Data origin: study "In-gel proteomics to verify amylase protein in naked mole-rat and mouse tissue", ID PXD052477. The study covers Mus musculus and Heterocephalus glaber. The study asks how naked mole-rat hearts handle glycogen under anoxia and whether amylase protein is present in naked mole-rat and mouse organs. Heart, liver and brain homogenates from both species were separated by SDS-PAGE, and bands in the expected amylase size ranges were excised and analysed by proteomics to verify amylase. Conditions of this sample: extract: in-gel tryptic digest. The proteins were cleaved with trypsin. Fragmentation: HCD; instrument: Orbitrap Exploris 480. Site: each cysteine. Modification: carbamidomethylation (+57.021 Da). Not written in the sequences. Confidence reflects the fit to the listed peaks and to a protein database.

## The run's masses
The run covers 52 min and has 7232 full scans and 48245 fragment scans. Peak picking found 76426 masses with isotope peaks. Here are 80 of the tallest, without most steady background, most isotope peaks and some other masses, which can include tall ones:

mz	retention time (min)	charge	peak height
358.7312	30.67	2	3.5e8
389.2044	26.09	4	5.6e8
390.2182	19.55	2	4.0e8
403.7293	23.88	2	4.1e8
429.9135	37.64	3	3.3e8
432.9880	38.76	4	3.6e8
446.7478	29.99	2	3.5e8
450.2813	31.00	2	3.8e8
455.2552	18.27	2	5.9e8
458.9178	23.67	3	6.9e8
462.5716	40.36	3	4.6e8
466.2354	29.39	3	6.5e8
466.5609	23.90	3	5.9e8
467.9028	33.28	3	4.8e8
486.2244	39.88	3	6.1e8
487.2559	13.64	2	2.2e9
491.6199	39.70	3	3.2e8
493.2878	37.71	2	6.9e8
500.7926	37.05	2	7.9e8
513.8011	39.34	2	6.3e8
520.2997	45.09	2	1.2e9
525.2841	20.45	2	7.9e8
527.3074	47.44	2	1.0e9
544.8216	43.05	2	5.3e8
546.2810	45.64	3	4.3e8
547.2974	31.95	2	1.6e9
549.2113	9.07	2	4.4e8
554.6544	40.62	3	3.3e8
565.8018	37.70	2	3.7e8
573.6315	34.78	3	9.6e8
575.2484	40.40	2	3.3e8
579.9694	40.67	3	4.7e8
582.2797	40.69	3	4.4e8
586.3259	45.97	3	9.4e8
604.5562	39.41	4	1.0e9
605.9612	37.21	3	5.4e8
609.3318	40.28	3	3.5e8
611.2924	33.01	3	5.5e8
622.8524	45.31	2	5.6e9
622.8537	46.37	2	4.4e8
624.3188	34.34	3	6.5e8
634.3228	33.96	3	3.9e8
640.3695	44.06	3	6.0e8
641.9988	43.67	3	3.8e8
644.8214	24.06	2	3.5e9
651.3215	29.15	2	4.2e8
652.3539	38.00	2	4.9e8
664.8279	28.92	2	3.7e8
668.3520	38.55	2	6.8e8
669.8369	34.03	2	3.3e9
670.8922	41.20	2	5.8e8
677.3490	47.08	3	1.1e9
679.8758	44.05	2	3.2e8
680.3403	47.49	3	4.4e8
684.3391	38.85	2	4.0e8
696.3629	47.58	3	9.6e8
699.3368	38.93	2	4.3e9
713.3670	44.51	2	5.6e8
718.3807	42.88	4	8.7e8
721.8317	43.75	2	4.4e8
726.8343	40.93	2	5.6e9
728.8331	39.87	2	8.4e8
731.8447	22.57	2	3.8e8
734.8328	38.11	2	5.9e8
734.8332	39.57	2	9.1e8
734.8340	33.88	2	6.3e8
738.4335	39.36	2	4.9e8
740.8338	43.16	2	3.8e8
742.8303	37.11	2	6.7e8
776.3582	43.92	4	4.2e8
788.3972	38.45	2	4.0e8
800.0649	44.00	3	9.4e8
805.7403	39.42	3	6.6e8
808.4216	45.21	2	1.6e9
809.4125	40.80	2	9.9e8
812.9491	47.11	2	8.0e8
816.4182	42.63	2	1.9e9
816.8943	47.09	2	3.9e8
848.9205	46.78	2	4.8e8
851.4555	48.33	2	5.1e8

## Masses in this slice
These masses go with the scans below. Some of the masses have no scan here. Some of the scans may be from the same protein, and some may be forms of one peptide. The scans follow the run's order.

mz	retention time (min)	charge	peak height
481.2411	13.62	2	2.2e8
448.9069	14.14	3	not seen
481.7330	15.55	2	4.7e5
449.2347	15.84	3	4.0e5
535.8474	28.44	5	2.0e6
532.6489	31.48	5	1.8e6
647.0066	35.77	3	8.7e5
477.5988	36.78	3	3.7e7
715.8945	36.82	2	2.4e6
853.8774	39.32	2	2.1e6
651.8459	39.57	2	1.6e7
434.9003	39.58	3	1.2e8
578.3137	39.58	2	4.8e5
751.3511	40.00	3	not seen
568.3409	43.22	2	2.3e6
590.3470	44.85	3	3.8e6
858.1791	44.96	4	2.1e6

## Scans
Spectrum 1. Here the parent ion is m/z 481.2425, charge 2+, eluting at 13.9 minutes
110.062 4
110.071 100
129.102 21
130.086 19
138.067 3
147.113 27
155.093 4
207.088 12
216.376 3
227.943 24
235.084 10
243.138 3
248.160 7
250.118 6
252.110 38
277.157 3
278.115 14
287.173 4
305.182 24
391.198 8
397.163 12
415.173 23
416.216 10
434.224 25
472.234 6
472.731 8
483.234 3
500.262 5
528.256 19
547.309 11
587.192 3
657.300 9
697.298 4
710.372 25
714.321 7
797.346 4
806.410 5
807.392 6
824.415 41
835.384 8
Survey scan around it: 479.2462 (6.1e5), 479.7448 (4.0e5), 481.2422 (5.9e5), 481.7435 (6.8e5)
Peaks accounted for: 147.113 -> y1, 248.160 -> y2, 305.182 -> y3, 434.224 -> y4, 547.309 -> y5, 710.372 -> y6, 824.415 -> y7, 252.110 -> b2, 415.173 -> b3, 528.256 -> b4, 657.300 -> b5, 714.321 -> b6, 129.102 -> y1-H2O, 130.086 -> y1-NH3, 287.173 -> y3-H2O, 416.216 -> y4-H2O, 806.410 -> y7-H2O, 807.392 -> y7-NH3, 235.084 -> b2-NH3, 397.163 -> b3-H2O, 697.298 -> b6-NH3, 500.262 -> a4, 472.234 -> precursor-H2O^2+, 472.731 -> precursor-NH3^2+, 250.118 -> NY-CO internal, 277.157 -> YI internal, 278.115 -> NY internal, 391.198 -> NYI internal, 110.071 -> imm H
Peptide call: HNYIEGTK (high)
From: Cytosolic non-specific dipeptidase (CNDP2, A0A0P6J1L6, Heterocephalus glaber)

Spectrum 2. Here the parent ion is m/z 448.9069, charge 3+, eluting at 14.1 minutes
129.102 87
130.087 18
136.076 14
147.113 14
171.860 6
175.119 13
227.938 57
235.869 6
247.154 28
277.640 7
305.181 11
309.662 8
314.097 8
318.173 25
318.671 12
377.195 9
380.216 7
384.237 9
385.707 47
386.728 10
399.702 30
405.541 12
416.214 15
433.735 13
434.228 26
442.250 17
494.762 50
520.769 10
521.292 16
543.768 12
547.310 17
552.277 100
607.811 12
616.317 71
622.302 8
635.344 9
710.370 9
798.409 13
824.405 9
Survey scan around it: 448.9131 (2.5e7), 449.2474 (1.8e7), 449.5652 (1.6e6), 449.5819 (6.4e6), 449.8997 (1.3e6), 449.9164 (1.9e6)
Against scan 1, the neutral mass is about 383.23 Da heavier. Recurring here: that scan's y1, y3, y4, y5, y6 and y7. Shifted by that mass: that scan's b2 to 635.344 (b5 here), b3 to 798.409 (b6 here).
Peaks accounted for: 147.113 -> y1, 305.181 -> y3, 434.228 -> y4, 547.310 -> y5, 710.370 -> y6, 824.405 -> y7, 616.317 -> y10^2+, 384.237 -> b3, 521.292 -> b4, 635.344 -> b5, 318.173 -> b5^2+, 798.409 -> b6, 399.702 -> b6^2+, 520.769 -> b8^2+, 129.102 -> y1-H2O, 130.087 -> y1-NH3, 416.214 -> y4-H2O, 607.811 -> y10-NH3^2+, 309.662 -> b5-NH3^2+, 136.076 -> imm Y
Peptide call: LNRHNYIEGTK (high)
From: Cytosolic non-specific dipeptidase (CNDP2, A0A0P6J1L6, Heterocephalus glaber)

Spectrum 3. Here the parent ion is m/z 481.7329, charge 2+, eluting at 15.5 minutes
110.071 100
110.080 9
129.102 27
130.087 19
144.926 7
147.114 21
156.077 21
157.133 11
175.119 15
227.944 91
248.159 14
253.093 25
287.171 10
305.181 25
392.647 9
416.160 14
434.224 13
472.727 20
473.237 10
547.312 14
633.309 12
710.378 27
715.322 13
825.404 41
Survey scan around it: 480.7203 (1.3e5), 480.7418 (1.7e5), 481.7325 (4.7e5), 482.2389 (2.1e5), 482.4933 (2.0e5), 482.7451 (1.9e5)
Against scan 1, this peptide measures about 0.98 Da heavier. The peaks in common include that scan's y1, y2, y3, y4, y5 and y6. Moved by the same mass: that scan's b2 to 253.093, b3 to 416.160, y7 to 825.404.
Peaks accounted for: 147.114 -> y1, 248.159 -> y2, 305.181 -> y3, 434.224 -> y4, 547.312 -> y5, 710.378 -> y6, 825.404 -> y7, 253.093 -> b2, 416.160 -> b3, 715.322 -> b6, 129.102 -> y1-H2O, 130.087 -> y1-NH3, 287.171 -> y3-H2O, 472.727 -> precursor-H2O^2+, 110.071 -> imm H
Peptide call: HN[Deamidated]YIEGTK (high)
From: Cytosolic non-specific dipeptidase (CNDP2, A0A0P6J1L6, Heterocephalus glaber)

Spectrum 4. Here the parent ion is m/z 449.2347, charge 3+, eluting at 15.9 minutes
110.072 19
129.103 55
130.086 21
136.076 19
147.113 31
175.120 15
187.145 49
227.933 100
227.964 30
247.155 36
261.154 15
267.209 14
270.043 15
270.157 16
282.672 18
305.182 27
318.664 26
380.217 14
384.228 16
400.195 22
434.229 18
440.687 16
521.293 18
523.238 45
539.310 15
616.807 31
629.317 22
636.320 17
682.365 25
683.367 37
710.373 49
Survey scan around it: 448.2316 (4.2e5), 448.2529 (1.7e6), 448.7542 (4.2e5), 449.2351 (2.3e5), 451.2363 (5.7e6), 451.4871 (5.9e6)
Compared with scan 2, this peptide measures about 0.98 Da heavier. Shared peaks include that scan's b4, y1, y3, y4 and y6. Moved by the same mass, divided by the ion's charge: that scan's b5 to 636.320, b5^2+ to 318.664, b6^2+ to 400.195, y10^2+ to 616.807.
Peaks accounted for: 147.113 -> y1, 305.182 -> y3, 434.229 -> y4, 710.373 -> y6, 616.807 -> y10^2+, 521.293 -> b4, 261.154 -> b4^2+, 636.320 -> b5, 318.664 -> b5^2+, 400.195 -> b6^2+, 129.103 -> y1-H2O, 130.086 -> y1-NH3, 523.238 -> NRHN[Deamidated] internal, 110.072 -> imm H, 136.076 -> imm Y
Peptide call: LNRHN[Deamidated]YIEGTK (fairly high); LN[Deamidated]RHNYIEGTK (very low)
From: Cytosolic non-specific dipeptidase (CNDP2, A0A0P6J1L6, Heterocephalus glaber)

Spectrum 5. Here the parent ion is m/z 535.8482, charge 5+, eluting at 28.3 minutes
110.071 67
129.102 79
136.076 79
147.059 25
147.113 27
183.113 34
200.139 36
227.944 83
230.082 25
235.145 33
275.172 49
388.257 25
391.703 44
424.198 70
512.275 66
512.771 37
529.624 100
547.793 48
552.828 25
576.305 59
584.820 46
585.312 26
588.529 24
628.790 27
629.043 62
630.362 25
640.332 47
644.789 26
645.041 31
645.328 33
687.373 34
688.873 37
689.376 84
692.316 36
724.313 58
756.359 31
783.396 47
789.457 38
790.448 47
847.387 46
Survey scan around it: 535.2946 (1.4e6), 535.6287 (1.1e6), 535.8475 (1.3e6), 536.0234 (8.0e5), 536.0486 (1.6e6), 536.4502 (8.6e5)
Peaks accounted for: 847.387 -> y7, 424.198 -> y7^2+, 724.313 -> y12^2+, 692.316 -> y12-CH4SO^2+, 235.145 -> a2, 110.071 -> imm H, 136.076 -> imm Y
Peptide call: VYM[Oxidation]GHGGKPWVSDFNHPHYM[Oxidation]AGR (low)
From: Cytosolic non-specific dipeptidase (CNDP2, A0A0P6J1L6, Heterocephalus glaber), if the peptide is right

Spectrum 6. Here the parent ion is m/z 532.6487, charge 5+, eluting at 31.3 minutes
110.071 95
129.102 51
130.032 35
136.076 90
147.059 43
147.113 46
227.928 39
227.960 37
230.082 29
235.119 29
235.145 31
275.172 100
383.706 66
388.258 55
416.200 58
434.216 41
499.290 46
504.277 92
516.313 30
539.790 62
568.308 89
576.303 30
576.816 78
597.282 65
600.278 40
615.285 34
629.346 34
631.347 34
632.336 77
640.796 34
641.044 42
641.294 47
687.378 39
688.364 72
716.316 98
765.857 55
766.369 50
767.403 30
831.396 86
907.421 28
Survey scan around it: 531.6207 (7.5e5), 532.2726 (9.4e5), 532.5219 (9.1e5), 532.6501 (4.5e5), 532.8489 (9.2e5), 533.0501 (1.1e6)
Peaks accounted for: 434.216 -> y4, 597.282 -> y5, 831.396 -> y7, 416.200 -> y7^2+, 615.285 -> y10^2+, 716.316 -> y12^2+, 765.857 -> y13^2+, 907.421 -> y15^2+, 235.145 -> a2, 110.071 -> imm H, 136.076 -> imm Y
Peptide call: VYM[Oxidation]GHGGKPWVSDFNHPHYMAGR (fairly high)
From: Cytosolic non-specific dipeptidase (CNDP2, A0A0P6J1L6, Heterocephalus glaber)

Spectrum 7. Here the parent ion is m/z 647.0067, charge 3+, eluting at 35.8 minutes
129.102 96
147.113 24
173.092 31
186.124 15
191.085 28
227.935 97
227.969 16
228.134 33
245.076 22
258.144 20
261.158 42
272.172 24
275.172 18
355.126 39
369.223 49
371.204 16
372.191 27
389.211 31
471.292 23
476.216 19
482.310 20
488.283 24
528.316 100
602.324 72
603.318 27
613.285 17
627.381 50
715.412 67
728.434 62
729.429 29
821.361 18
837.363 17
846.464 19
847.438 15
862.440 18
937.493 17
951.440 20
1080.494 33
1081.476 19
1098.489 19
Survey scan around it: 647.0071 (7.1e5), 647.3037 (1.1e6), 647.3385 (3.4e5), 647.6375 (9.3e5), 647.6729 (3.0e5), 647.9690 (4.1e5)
Peaks accounted for: 147.113 -> y1, 275.172 -> y2, 471.292 -> y4, 528.316 -> y5, 627.381 -> y6, 728.434 -> y7, 1098.489 -> b10, 129.102 -> y1-H2O, 258.144 -> y2-NH3, 355.126 -> b4-H2O, 951.440 -> b9-H2O, 476.216 -> b9-H2O^2+, 1080.494 -> b10-H2O, 1081.476 -> b10-NH3, 173.092 -> a2
Peptide call: EAGDLKPEEEITVGPVQK (fairly high)
From: Coatomer subunit beta (Copb1, G5BUE3, Heterocephalus glaber)
Likely interfering peptide: MSMKEVDEQM[Oxidation]LNVQNK/3 at m/z 647.30, with 261.158 -> y2, 488.283 -> y4, 602.324 -> y5, 715.412 -> y6, 862.440 -> y7

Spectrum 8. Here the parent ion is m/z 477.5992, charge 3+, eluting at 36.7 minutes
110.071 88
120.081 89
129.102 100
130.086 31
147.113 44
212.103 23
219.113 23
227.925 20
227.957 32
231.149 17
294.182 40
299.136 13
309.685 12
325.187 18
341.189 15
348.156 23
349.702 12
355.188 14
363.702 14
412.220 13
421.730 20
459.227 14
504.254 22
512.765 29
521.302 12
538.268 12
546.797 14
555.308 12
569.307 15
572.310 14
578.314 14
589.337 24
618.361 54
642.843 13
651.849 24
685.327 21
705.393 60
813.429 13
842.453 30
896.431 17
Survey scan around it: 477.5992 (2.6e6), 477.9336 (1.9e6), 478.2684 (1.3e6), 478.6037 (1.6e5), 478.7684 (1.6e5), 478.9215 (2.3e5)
Peaks accounted for: 147.113 -> y1, 294.182 -> y2, 618.361 -> y5, 309.685 -> y5^2+, 705.393 -> y6, 842.453 -> y7, 421.730 -> y7^2+, 578.314 -> y10^2+, 651.849 -> y11^2+, 589.337 -> b5, 363.702 -> b6^2+, 813.429 -> b7, 512.765 -> b9^2+, 569.307 -> b10^2+, 642.843 -> b11^2+, 129.102 -> y1-H2O, 130.086 -> y1-NH3, 459.227 -> b4-NH3, 572.310 -> b5-NH3, 355.188 -> b6-NH3^2+, 504.254 -> b9-NH3^2+, 212.103 -> PN internal, 219.113 -> FA internal, 299.136 -> SPN internal, 325.187 -> PNI internal, 348.156 -> FAE internal, 412.220 -> SPNI internal, 110.071 -> imm H, 120.081 -> imm F
Peptide call: KFAELHSPNIFK (high)
From: Cytosolic non-specific dipeptidase (CNDP2, A0A0P6J1L6, Heterocephalus glaber)

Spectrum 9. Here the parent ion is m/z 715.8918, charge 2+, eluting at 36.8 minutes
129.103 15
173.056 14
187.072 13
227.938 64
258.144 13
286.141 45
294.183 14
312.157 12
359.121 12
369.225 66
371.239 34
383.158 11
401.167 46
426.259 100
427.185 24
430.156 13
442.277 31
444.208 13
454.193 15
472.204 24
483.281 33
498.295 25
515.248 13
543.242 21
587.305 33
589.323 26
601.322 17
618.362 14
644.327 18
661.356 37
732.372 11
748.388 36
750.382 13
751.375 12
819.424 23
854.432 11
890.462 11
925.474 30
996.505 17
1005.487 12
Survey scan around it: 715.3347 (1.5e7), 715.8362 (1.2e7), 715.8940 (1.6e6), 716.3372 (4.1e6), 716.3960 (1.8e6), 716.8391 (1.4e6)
The same neutral mass as scan 8, in a different charge state and at about the same time. Shared peaks include that scan's b5, y2 and y5.
Peaks accounted for: 294.183 -> y2, 618.362 -> y5, 589.323 -> b5, 129.103 -> y1-H2O
Peptide call: KFAELHSPNIFK (fairly high)
From: Cytosolic non-specific dipeptidase (CNDP2, A0A0P6J1L6, Heterocephalus glaber)

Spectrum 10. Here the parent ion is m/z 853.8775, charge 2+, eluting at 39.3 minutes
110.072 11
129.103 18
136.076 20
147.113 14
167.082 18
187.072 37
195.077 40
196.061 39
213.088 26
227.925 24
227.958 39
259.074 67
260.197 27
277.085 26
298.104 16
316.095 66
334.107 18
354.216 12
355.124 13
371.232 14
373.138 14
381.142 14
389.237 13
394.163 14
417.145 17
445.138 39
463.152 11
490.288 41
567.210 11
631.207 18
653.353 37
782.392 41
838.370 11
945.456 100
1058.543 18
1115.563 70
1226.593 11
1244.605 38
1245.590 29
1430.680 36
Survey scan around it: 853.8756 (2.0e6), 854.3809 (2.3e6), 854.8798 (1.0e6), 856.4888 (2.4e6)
Peaks accounted for: 147.113 -> y1, 260.197 -> y2, 389.237 -> y3, 490.288 -> y4, 653.353 -> y5, 782.392 -> y6, 945.456 -> y7, 1058.543 -> y8, 1115.563 -> y9, 1244.605 -> y10, 1430.680 -> y12, 277.085 -> b2, 334.107 -> b3, 463.152 -> b4, 129.103 -> y1-H2O, 371.232 -> y3-H2O, 1226.593 -> y10-H2O, 213.088 -> b2-CH4SO, 259.074 -> b2-H2O, 316.095 -> b3-H2O, 445.138 -> b4-H2O, 631.207 -> b6-H2O, 187.072 -> GE internal, 373.138 -> GEEG internal, 394.163 -> EYT internal, 136.076 -> imm Y
Peptide call: EM[Oxidation]GEEGIYEYTEIK (high)
From: aldehyde dehydrogenase (NAD(+)) (LOC101696832, A0AAX6RPB0, Heterocephalus glaber)

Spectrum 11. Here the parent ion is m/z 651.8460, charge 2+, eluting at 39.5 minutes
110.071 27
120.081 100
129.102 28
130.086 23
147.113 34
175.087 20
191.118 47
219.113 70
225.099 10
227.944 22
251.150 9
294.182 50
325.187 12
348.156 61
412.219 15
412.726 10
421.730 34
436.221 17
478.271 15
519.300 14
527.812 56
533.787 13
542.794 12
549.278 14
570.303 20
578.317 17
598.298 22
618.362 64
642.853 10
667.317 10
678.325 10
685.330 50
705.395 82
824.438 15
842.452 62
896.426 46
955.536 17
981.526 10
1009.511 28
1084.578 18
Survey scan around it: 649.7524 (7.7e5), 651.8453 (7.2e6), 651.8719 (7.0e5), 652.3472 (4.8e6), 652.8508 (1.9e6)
Relative to scan 8, the neutral mass is about 128.10 Da lighter. Recurring here: that scan's y1, y2, y5, y6, y7, y7^2+ and y10^2+. Moved by the same mass: scan 8's b7 to 685.330 (b6 here).
Peaks accounted for: 147.113 -> y1, 294.182 -> y2, 618.362 -> y5, 705.395 -> y6, 842.452 -> y7, 421.730 -> y7^2+, 955.536 -> y8, 478.271 -> y8^2+, 1084.578 -> y9, 542.794 -> y9^2+, 578.317 -> y10^2+, 219.113 -> b2, 348.156 -> b3, 598.298 -> b5, 685.330 -> b6, 896.426 -> b8, 1009.511 -> b9, 129.102 -> y1-H2O, 130.086 -> y1-NH3, 824.438 -> y7-H2O, 412.726 -> y7-H2O^2+, 533.787 -> y9-H2O^2+, 667.317 -> b6-H2O, 191.118 -> a2, 570.303 -> a5, 225.099 -> HS internal, 251.150 -> LH internal, 325.187 -> PNI internal, 412.219 -> SPNI internal, 110.071 -> imm H, 120.081 -> imm F
Peptide call: FAELHSPNIFK (high)
From: Cytosolic non-specific dipeptidase (CNDP2, A0A0P6J1L6, Heterocephalus glaber)

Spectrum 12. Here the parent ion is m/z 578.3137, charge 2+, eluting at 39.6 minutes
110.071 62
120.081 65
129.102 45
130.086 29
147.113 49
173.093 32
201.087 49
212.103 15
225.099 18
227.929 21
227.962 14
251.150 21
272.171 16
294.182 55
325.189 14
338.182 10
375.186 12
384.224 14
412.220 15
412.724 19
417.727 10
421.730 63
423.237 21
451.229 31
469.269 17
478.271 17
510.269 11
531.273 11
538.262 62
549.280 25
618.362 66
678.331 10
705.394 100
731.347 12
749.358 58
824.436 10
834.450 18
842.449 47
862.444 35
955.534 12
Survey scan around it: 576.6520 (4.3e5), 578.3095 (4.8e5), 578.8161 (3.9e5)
Relative to scan 11, this peptide measures about 147.06 Da lighter. Recurring here: scan 11's y1, y2, y5, y6, y7, y7^2+, y8 and y8^2+. Shifted by that mass: scan 11's b3 to 201.087 (b2 here), b5 to 451.229 (b4 here), b6 to 538.262 (b5 here), b8 to 749.358 (b7 here), b9 to 862.444 (b8 here).
Peaks accounted for: 147.113 -> y1, 294.182 -> y2, 618.362 -> y5, 705.394 -> y6, 842.449 -> y7, 421.730 -> y7^2+, 955.534 -> y8, 478.271 -> y8^2+, 201.087 -> b2, 451.229 -> b4, 538.262 -> b5, 749.358 -> b7, 375.186 -> b7^2+, 862.444 -> b8, 129.102 -> y1-H2O, 130.086 -> y1-NH3, 824.436 -> y7-H2O, 412.724 -> y7-H2O^2+, 469.269 -> y8-H2O^2+, 731.347 -> b7-H2O, 173.093 -> a2, 423.237 -> a4, 510.269 -> a5, 834.450 -> a8, 212.103 -> PN internal, 225.099 -> HS internal, 251.150 -> LH internal, 325.189 -> PNI internal, 338.182 -> LHS internal, 412.220 -> SPNI internal, 110.071 -> imm H, 120.081 -> imm F
Peptide call: AELHSPNIFK (high)
From: Cytosolic non-specific dipeptidase (CNDP2, A0A0P6J1L6, Heterocephalus glaber)

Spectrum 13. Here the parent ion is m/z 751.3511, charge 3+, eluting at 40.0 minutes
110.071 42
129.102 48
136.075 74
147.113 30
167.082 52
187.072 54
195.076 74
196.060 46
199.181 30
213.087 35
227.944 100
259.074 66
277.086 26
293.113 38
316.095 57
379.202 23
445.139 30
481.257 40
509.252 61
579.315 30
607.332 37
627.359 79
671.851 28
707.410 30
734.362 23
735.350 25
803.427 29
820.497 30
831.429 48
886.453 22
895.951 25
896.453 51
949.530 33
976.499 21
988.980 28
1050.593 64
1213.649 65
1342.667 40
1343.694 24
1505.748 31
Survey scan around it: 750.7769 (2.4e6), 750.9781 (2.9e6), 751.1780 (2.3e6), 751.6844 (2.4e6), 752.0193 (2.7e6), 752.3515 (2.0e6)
Peaks accounted for: 147.113 -> y1, 379.202 -> y3, 579.315 -> y5, 707.410 -> y6, 820.497 -> y7, 949.530 -> y8, 1050.593 -> y9, 1213.649 -> y10, 607.332 -> y10^2+, 1342.667 -> y11, 671.851 -> y11^2+, 1505.748 -> y12, 129.102 -> y1-H2O, 136.075 -> imm Y
Peptide call: EMGEEGIYEYTEIKTVTMK as its M+1 isotope (fairly high)
From: aldehyde dehydrogenase (NAD(+)) (LOC101696832, A0AAX6RPB0, Heterocephalus glaber)

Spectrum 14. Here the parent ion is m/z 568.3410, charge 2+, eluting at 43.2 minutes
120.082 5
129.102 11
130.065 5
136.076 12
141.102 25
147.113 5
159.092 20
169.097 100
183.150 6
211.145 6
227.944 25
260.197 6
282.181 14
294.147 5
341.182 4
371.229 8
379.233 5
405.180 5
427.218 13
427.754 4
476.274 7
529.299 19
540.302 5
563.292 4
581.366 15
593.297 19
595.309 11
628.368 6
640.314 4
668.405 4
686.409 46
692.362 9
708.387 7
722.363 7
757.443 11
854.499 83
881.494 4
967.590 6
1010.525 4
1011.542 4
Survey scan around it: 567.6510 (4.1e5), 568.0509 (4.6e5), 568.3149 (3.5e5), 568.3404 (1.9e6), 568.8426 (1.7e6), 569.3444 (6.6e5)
Peaks accounted for: 147.113 -> y1, 260.197 -> y2, 476.274 -> y4, 686.409 -> y6, 757.443 -> y7, 854.499 -> y8, 427.754 -> y8^2+, 967.590 -> y9, 169.097 -> b2, 282.181 -> b3, 379.233 -> b4, 129.102 -> y1-H2O, 668.405 -> y6-H2O, 141.102 -> a2, 183.150 -> IP-CO internal, 211.145 -> IP internal, 427.218 -> PLTD internal, 540.302 -> PLTDL internal, 595.309 -> PAPLTD internal
Peptide call: PAIPAPLTDLK (high)
From: aldehyde dehydrogenase (NAD(+)) (LOC101696832, A0AAX6RPB0, Heterocephalus glaber)

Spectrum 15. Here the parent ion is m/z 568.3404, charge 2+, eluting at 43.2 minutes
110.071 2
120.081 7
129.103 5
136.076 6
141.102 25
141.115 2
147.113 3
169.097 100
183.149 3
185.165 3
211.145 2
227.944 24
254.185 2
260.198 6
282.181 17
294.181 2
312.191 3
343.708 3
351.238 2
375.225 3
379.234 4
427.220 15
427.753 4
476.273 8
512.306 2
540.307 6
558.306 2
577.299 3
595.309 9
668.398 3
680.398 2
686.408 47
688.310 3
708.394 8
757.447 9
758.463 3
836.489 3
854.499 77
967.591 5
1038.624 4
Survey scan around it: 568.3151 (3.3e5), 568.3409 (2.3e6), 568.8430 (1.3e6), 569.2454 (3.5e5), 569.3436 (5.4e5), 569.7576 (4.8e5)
Same precursor as scan 14 and at about the same time. Recurring here: scan 14's y1, y2, y4, y6, y7, y8, y8^2+ and y9.
Peaks accounted for: 147.113 -> y1, 260.198 -> y2, 375.225 -> y3, 476.273 -> y4, 686.408 -> y6, 343.708 -> y6^2+, 757.447 -> y7, 854.499 -> y8, 427.753 -> y8^2+, 967.591 -> y9, 1038.624 -> y10, 169.097 -> b2, 282.181 -> b3, 379.234 -> b4, 129.103 -> y1-H2O, 668.398 -> y6-H2O, 836.489 -> y8-H2O, 141.102 -> a2, 254.185 -> a3, 351.238 -> a4, 183.149 -> IP-CO internal, 211.145 -> IP internal, 294.181 -> PLT-H2O internal, 312.191 -> PLT internal, 427.220 -> PLTD internal, 540.307 -> PLTDL internal, 595.309 -> PAPLTD internal
Peptide call: PAIPAPLTDLK (high)
From: aldehyde dehydrogenase (NAD(+)) (LOC101696832, A0AAX6RPB0, Heterocephalus glaber)

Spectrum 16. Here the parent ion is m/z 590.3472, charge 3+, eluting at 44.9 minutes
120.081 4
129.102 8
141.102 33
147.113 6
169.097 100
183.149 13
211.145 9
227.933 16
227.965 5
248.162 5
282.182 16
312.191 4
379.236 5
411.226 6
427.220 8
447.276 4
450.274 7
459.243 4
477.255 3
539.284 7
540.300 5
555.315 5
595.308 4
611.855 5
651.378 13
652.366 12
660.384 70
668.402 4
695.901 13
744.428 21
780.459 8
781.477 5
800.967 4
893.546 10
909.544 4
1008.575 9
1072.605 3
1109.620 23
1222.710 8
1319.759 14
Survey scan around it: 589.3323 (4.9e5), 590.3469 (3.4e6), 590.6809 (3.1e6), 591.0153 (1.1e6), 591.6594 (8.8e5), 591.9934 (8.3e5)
Compared with scan 14, the neutral mass is about 633.35 Da heavier. Shared peaks include scan 14's b2, b3, b4 and y1. Shifted by that mass, divided by the ion's charge: scan 14's y2 to 893.546 (y7 here), y4 to 1109.620 (y9 here), y6 to 1319.759 (y11 here), y8^2+ to 744.428 (y13^2+ here).
Peaks accounted for: 147.113 -> y1, 248.162 -> y2, 411.226 -> y3, 539.284 -> y4, 652.366 -> y5, 780.459 -> y6, 893.546 -> y7, 447.276 -> y7^2+, 1008.575 -> y8, 1109.620 -> y9, 555.315 -> y9^2+, 1222.710 -> y10, 611.855 -> y10^2+, 1319.759 -> y11, 660.384 -> y11^2+, 695.901 -> y12^2+, 744.428 -> y13^2+, 800.967 -> y14^2+, 169.097 -> b2, 282.182 -> b3, 379.236 -> b4, 450.274 -> b5, 129.102 -> y1-H2O, 651.378 -> y11-H2O^2+, 141.102 -> a2, 183.149 -> IP-CO internal, 211.145 -> IP internal, 312.191 -> PLT internal, 427.220 -> PLTD internal, 540.300 -> PLTDL internal, 595.308 -> PAPLTD internal, 668.402 -> PLTDLK internal
Peptide call: PAIPAPLTDLKIQYTK (high)
From: aldehyde dehydrogenase (NAD(+)) (LOC101696832, A0AAX6RPB0, Heterocephalus glaber)

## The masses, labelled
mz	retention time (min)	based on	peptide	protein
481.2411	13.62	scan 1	HNYIEGTK	CNDP2
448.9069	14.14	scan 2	LNRHNYIEGTK	CNDP2
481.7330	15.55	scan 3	HN[Deamidated]YIEGTK	CNDP2
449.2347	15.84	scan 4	LNRHN[Deamidated]YIEGTK (site uncertain)	CNDP2
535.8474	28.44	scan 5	VYM[Oxidation]GHGGKPWVSDFNHPHYM[Oxidation]AGR (uncertain)	CNDP2, if the peptide is right
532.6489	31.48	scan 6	VYM[Oxidation]GHGGKPWVSDFNHPHYMAGR	CNDP2
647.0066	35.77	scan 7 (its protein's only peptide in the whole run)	EAGDLKPEEEITVGPVQK	Copb1 (rests on one peptide)
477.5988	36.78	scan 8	KFAELHSPNIFK	CNDP2
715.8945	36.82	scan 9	KFAELHSPNIFK	CNDP2
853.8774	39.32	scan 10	EM[Oxidation]GEEGIYEYTEIK	aldehyde dehydrogenase (NAD(+)) (A0AAX6RPB0)
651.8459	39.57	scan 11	FAELHSPNIFK	CNDP2
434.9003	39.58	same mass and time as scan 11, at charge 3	FAELHSPNIFK	CNDP2
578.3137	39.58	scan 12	AELHSPNIFK	CNDP2
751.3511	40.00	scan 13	EMGEEGIYEYTEIKTVTMK as its M+1 isotope	aldehyde dehydrogenase (NAD(+)) (A0AAX6RPB0)
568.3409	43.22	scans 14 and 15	PAIPAPLTDLK	aldehyde dehydrogenase (NAD(+)) (A0AAX6RPB0)
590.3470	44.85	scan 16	PAIPAPLTDLKIQYTK	aldehyde dehydrogenase (NAD(+)) (A0AAX6RPB0)
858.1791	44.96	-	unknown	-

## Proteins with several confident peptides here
- Scans 1, 2, 3, 4, 6, 8, 9, 11 and 12: 6 peptides of Cytosolic non-specific dipeptidase (CNDP2, A0A0P6J1L6, Heterocephalus glaber). These scans cover residues 364-398 and 451-461 of its 475 residues. Scan 5 may belong here too.
- Scans 10, 13, 14, 15 and 16: 4 peptides of aldehyde dehydrogenase (NAD(+)) (LOC101696832, A0AAX6RPB0, Heterocephalus glaber). These scans cover residues 6-21 and 459-477 of its 483 residues.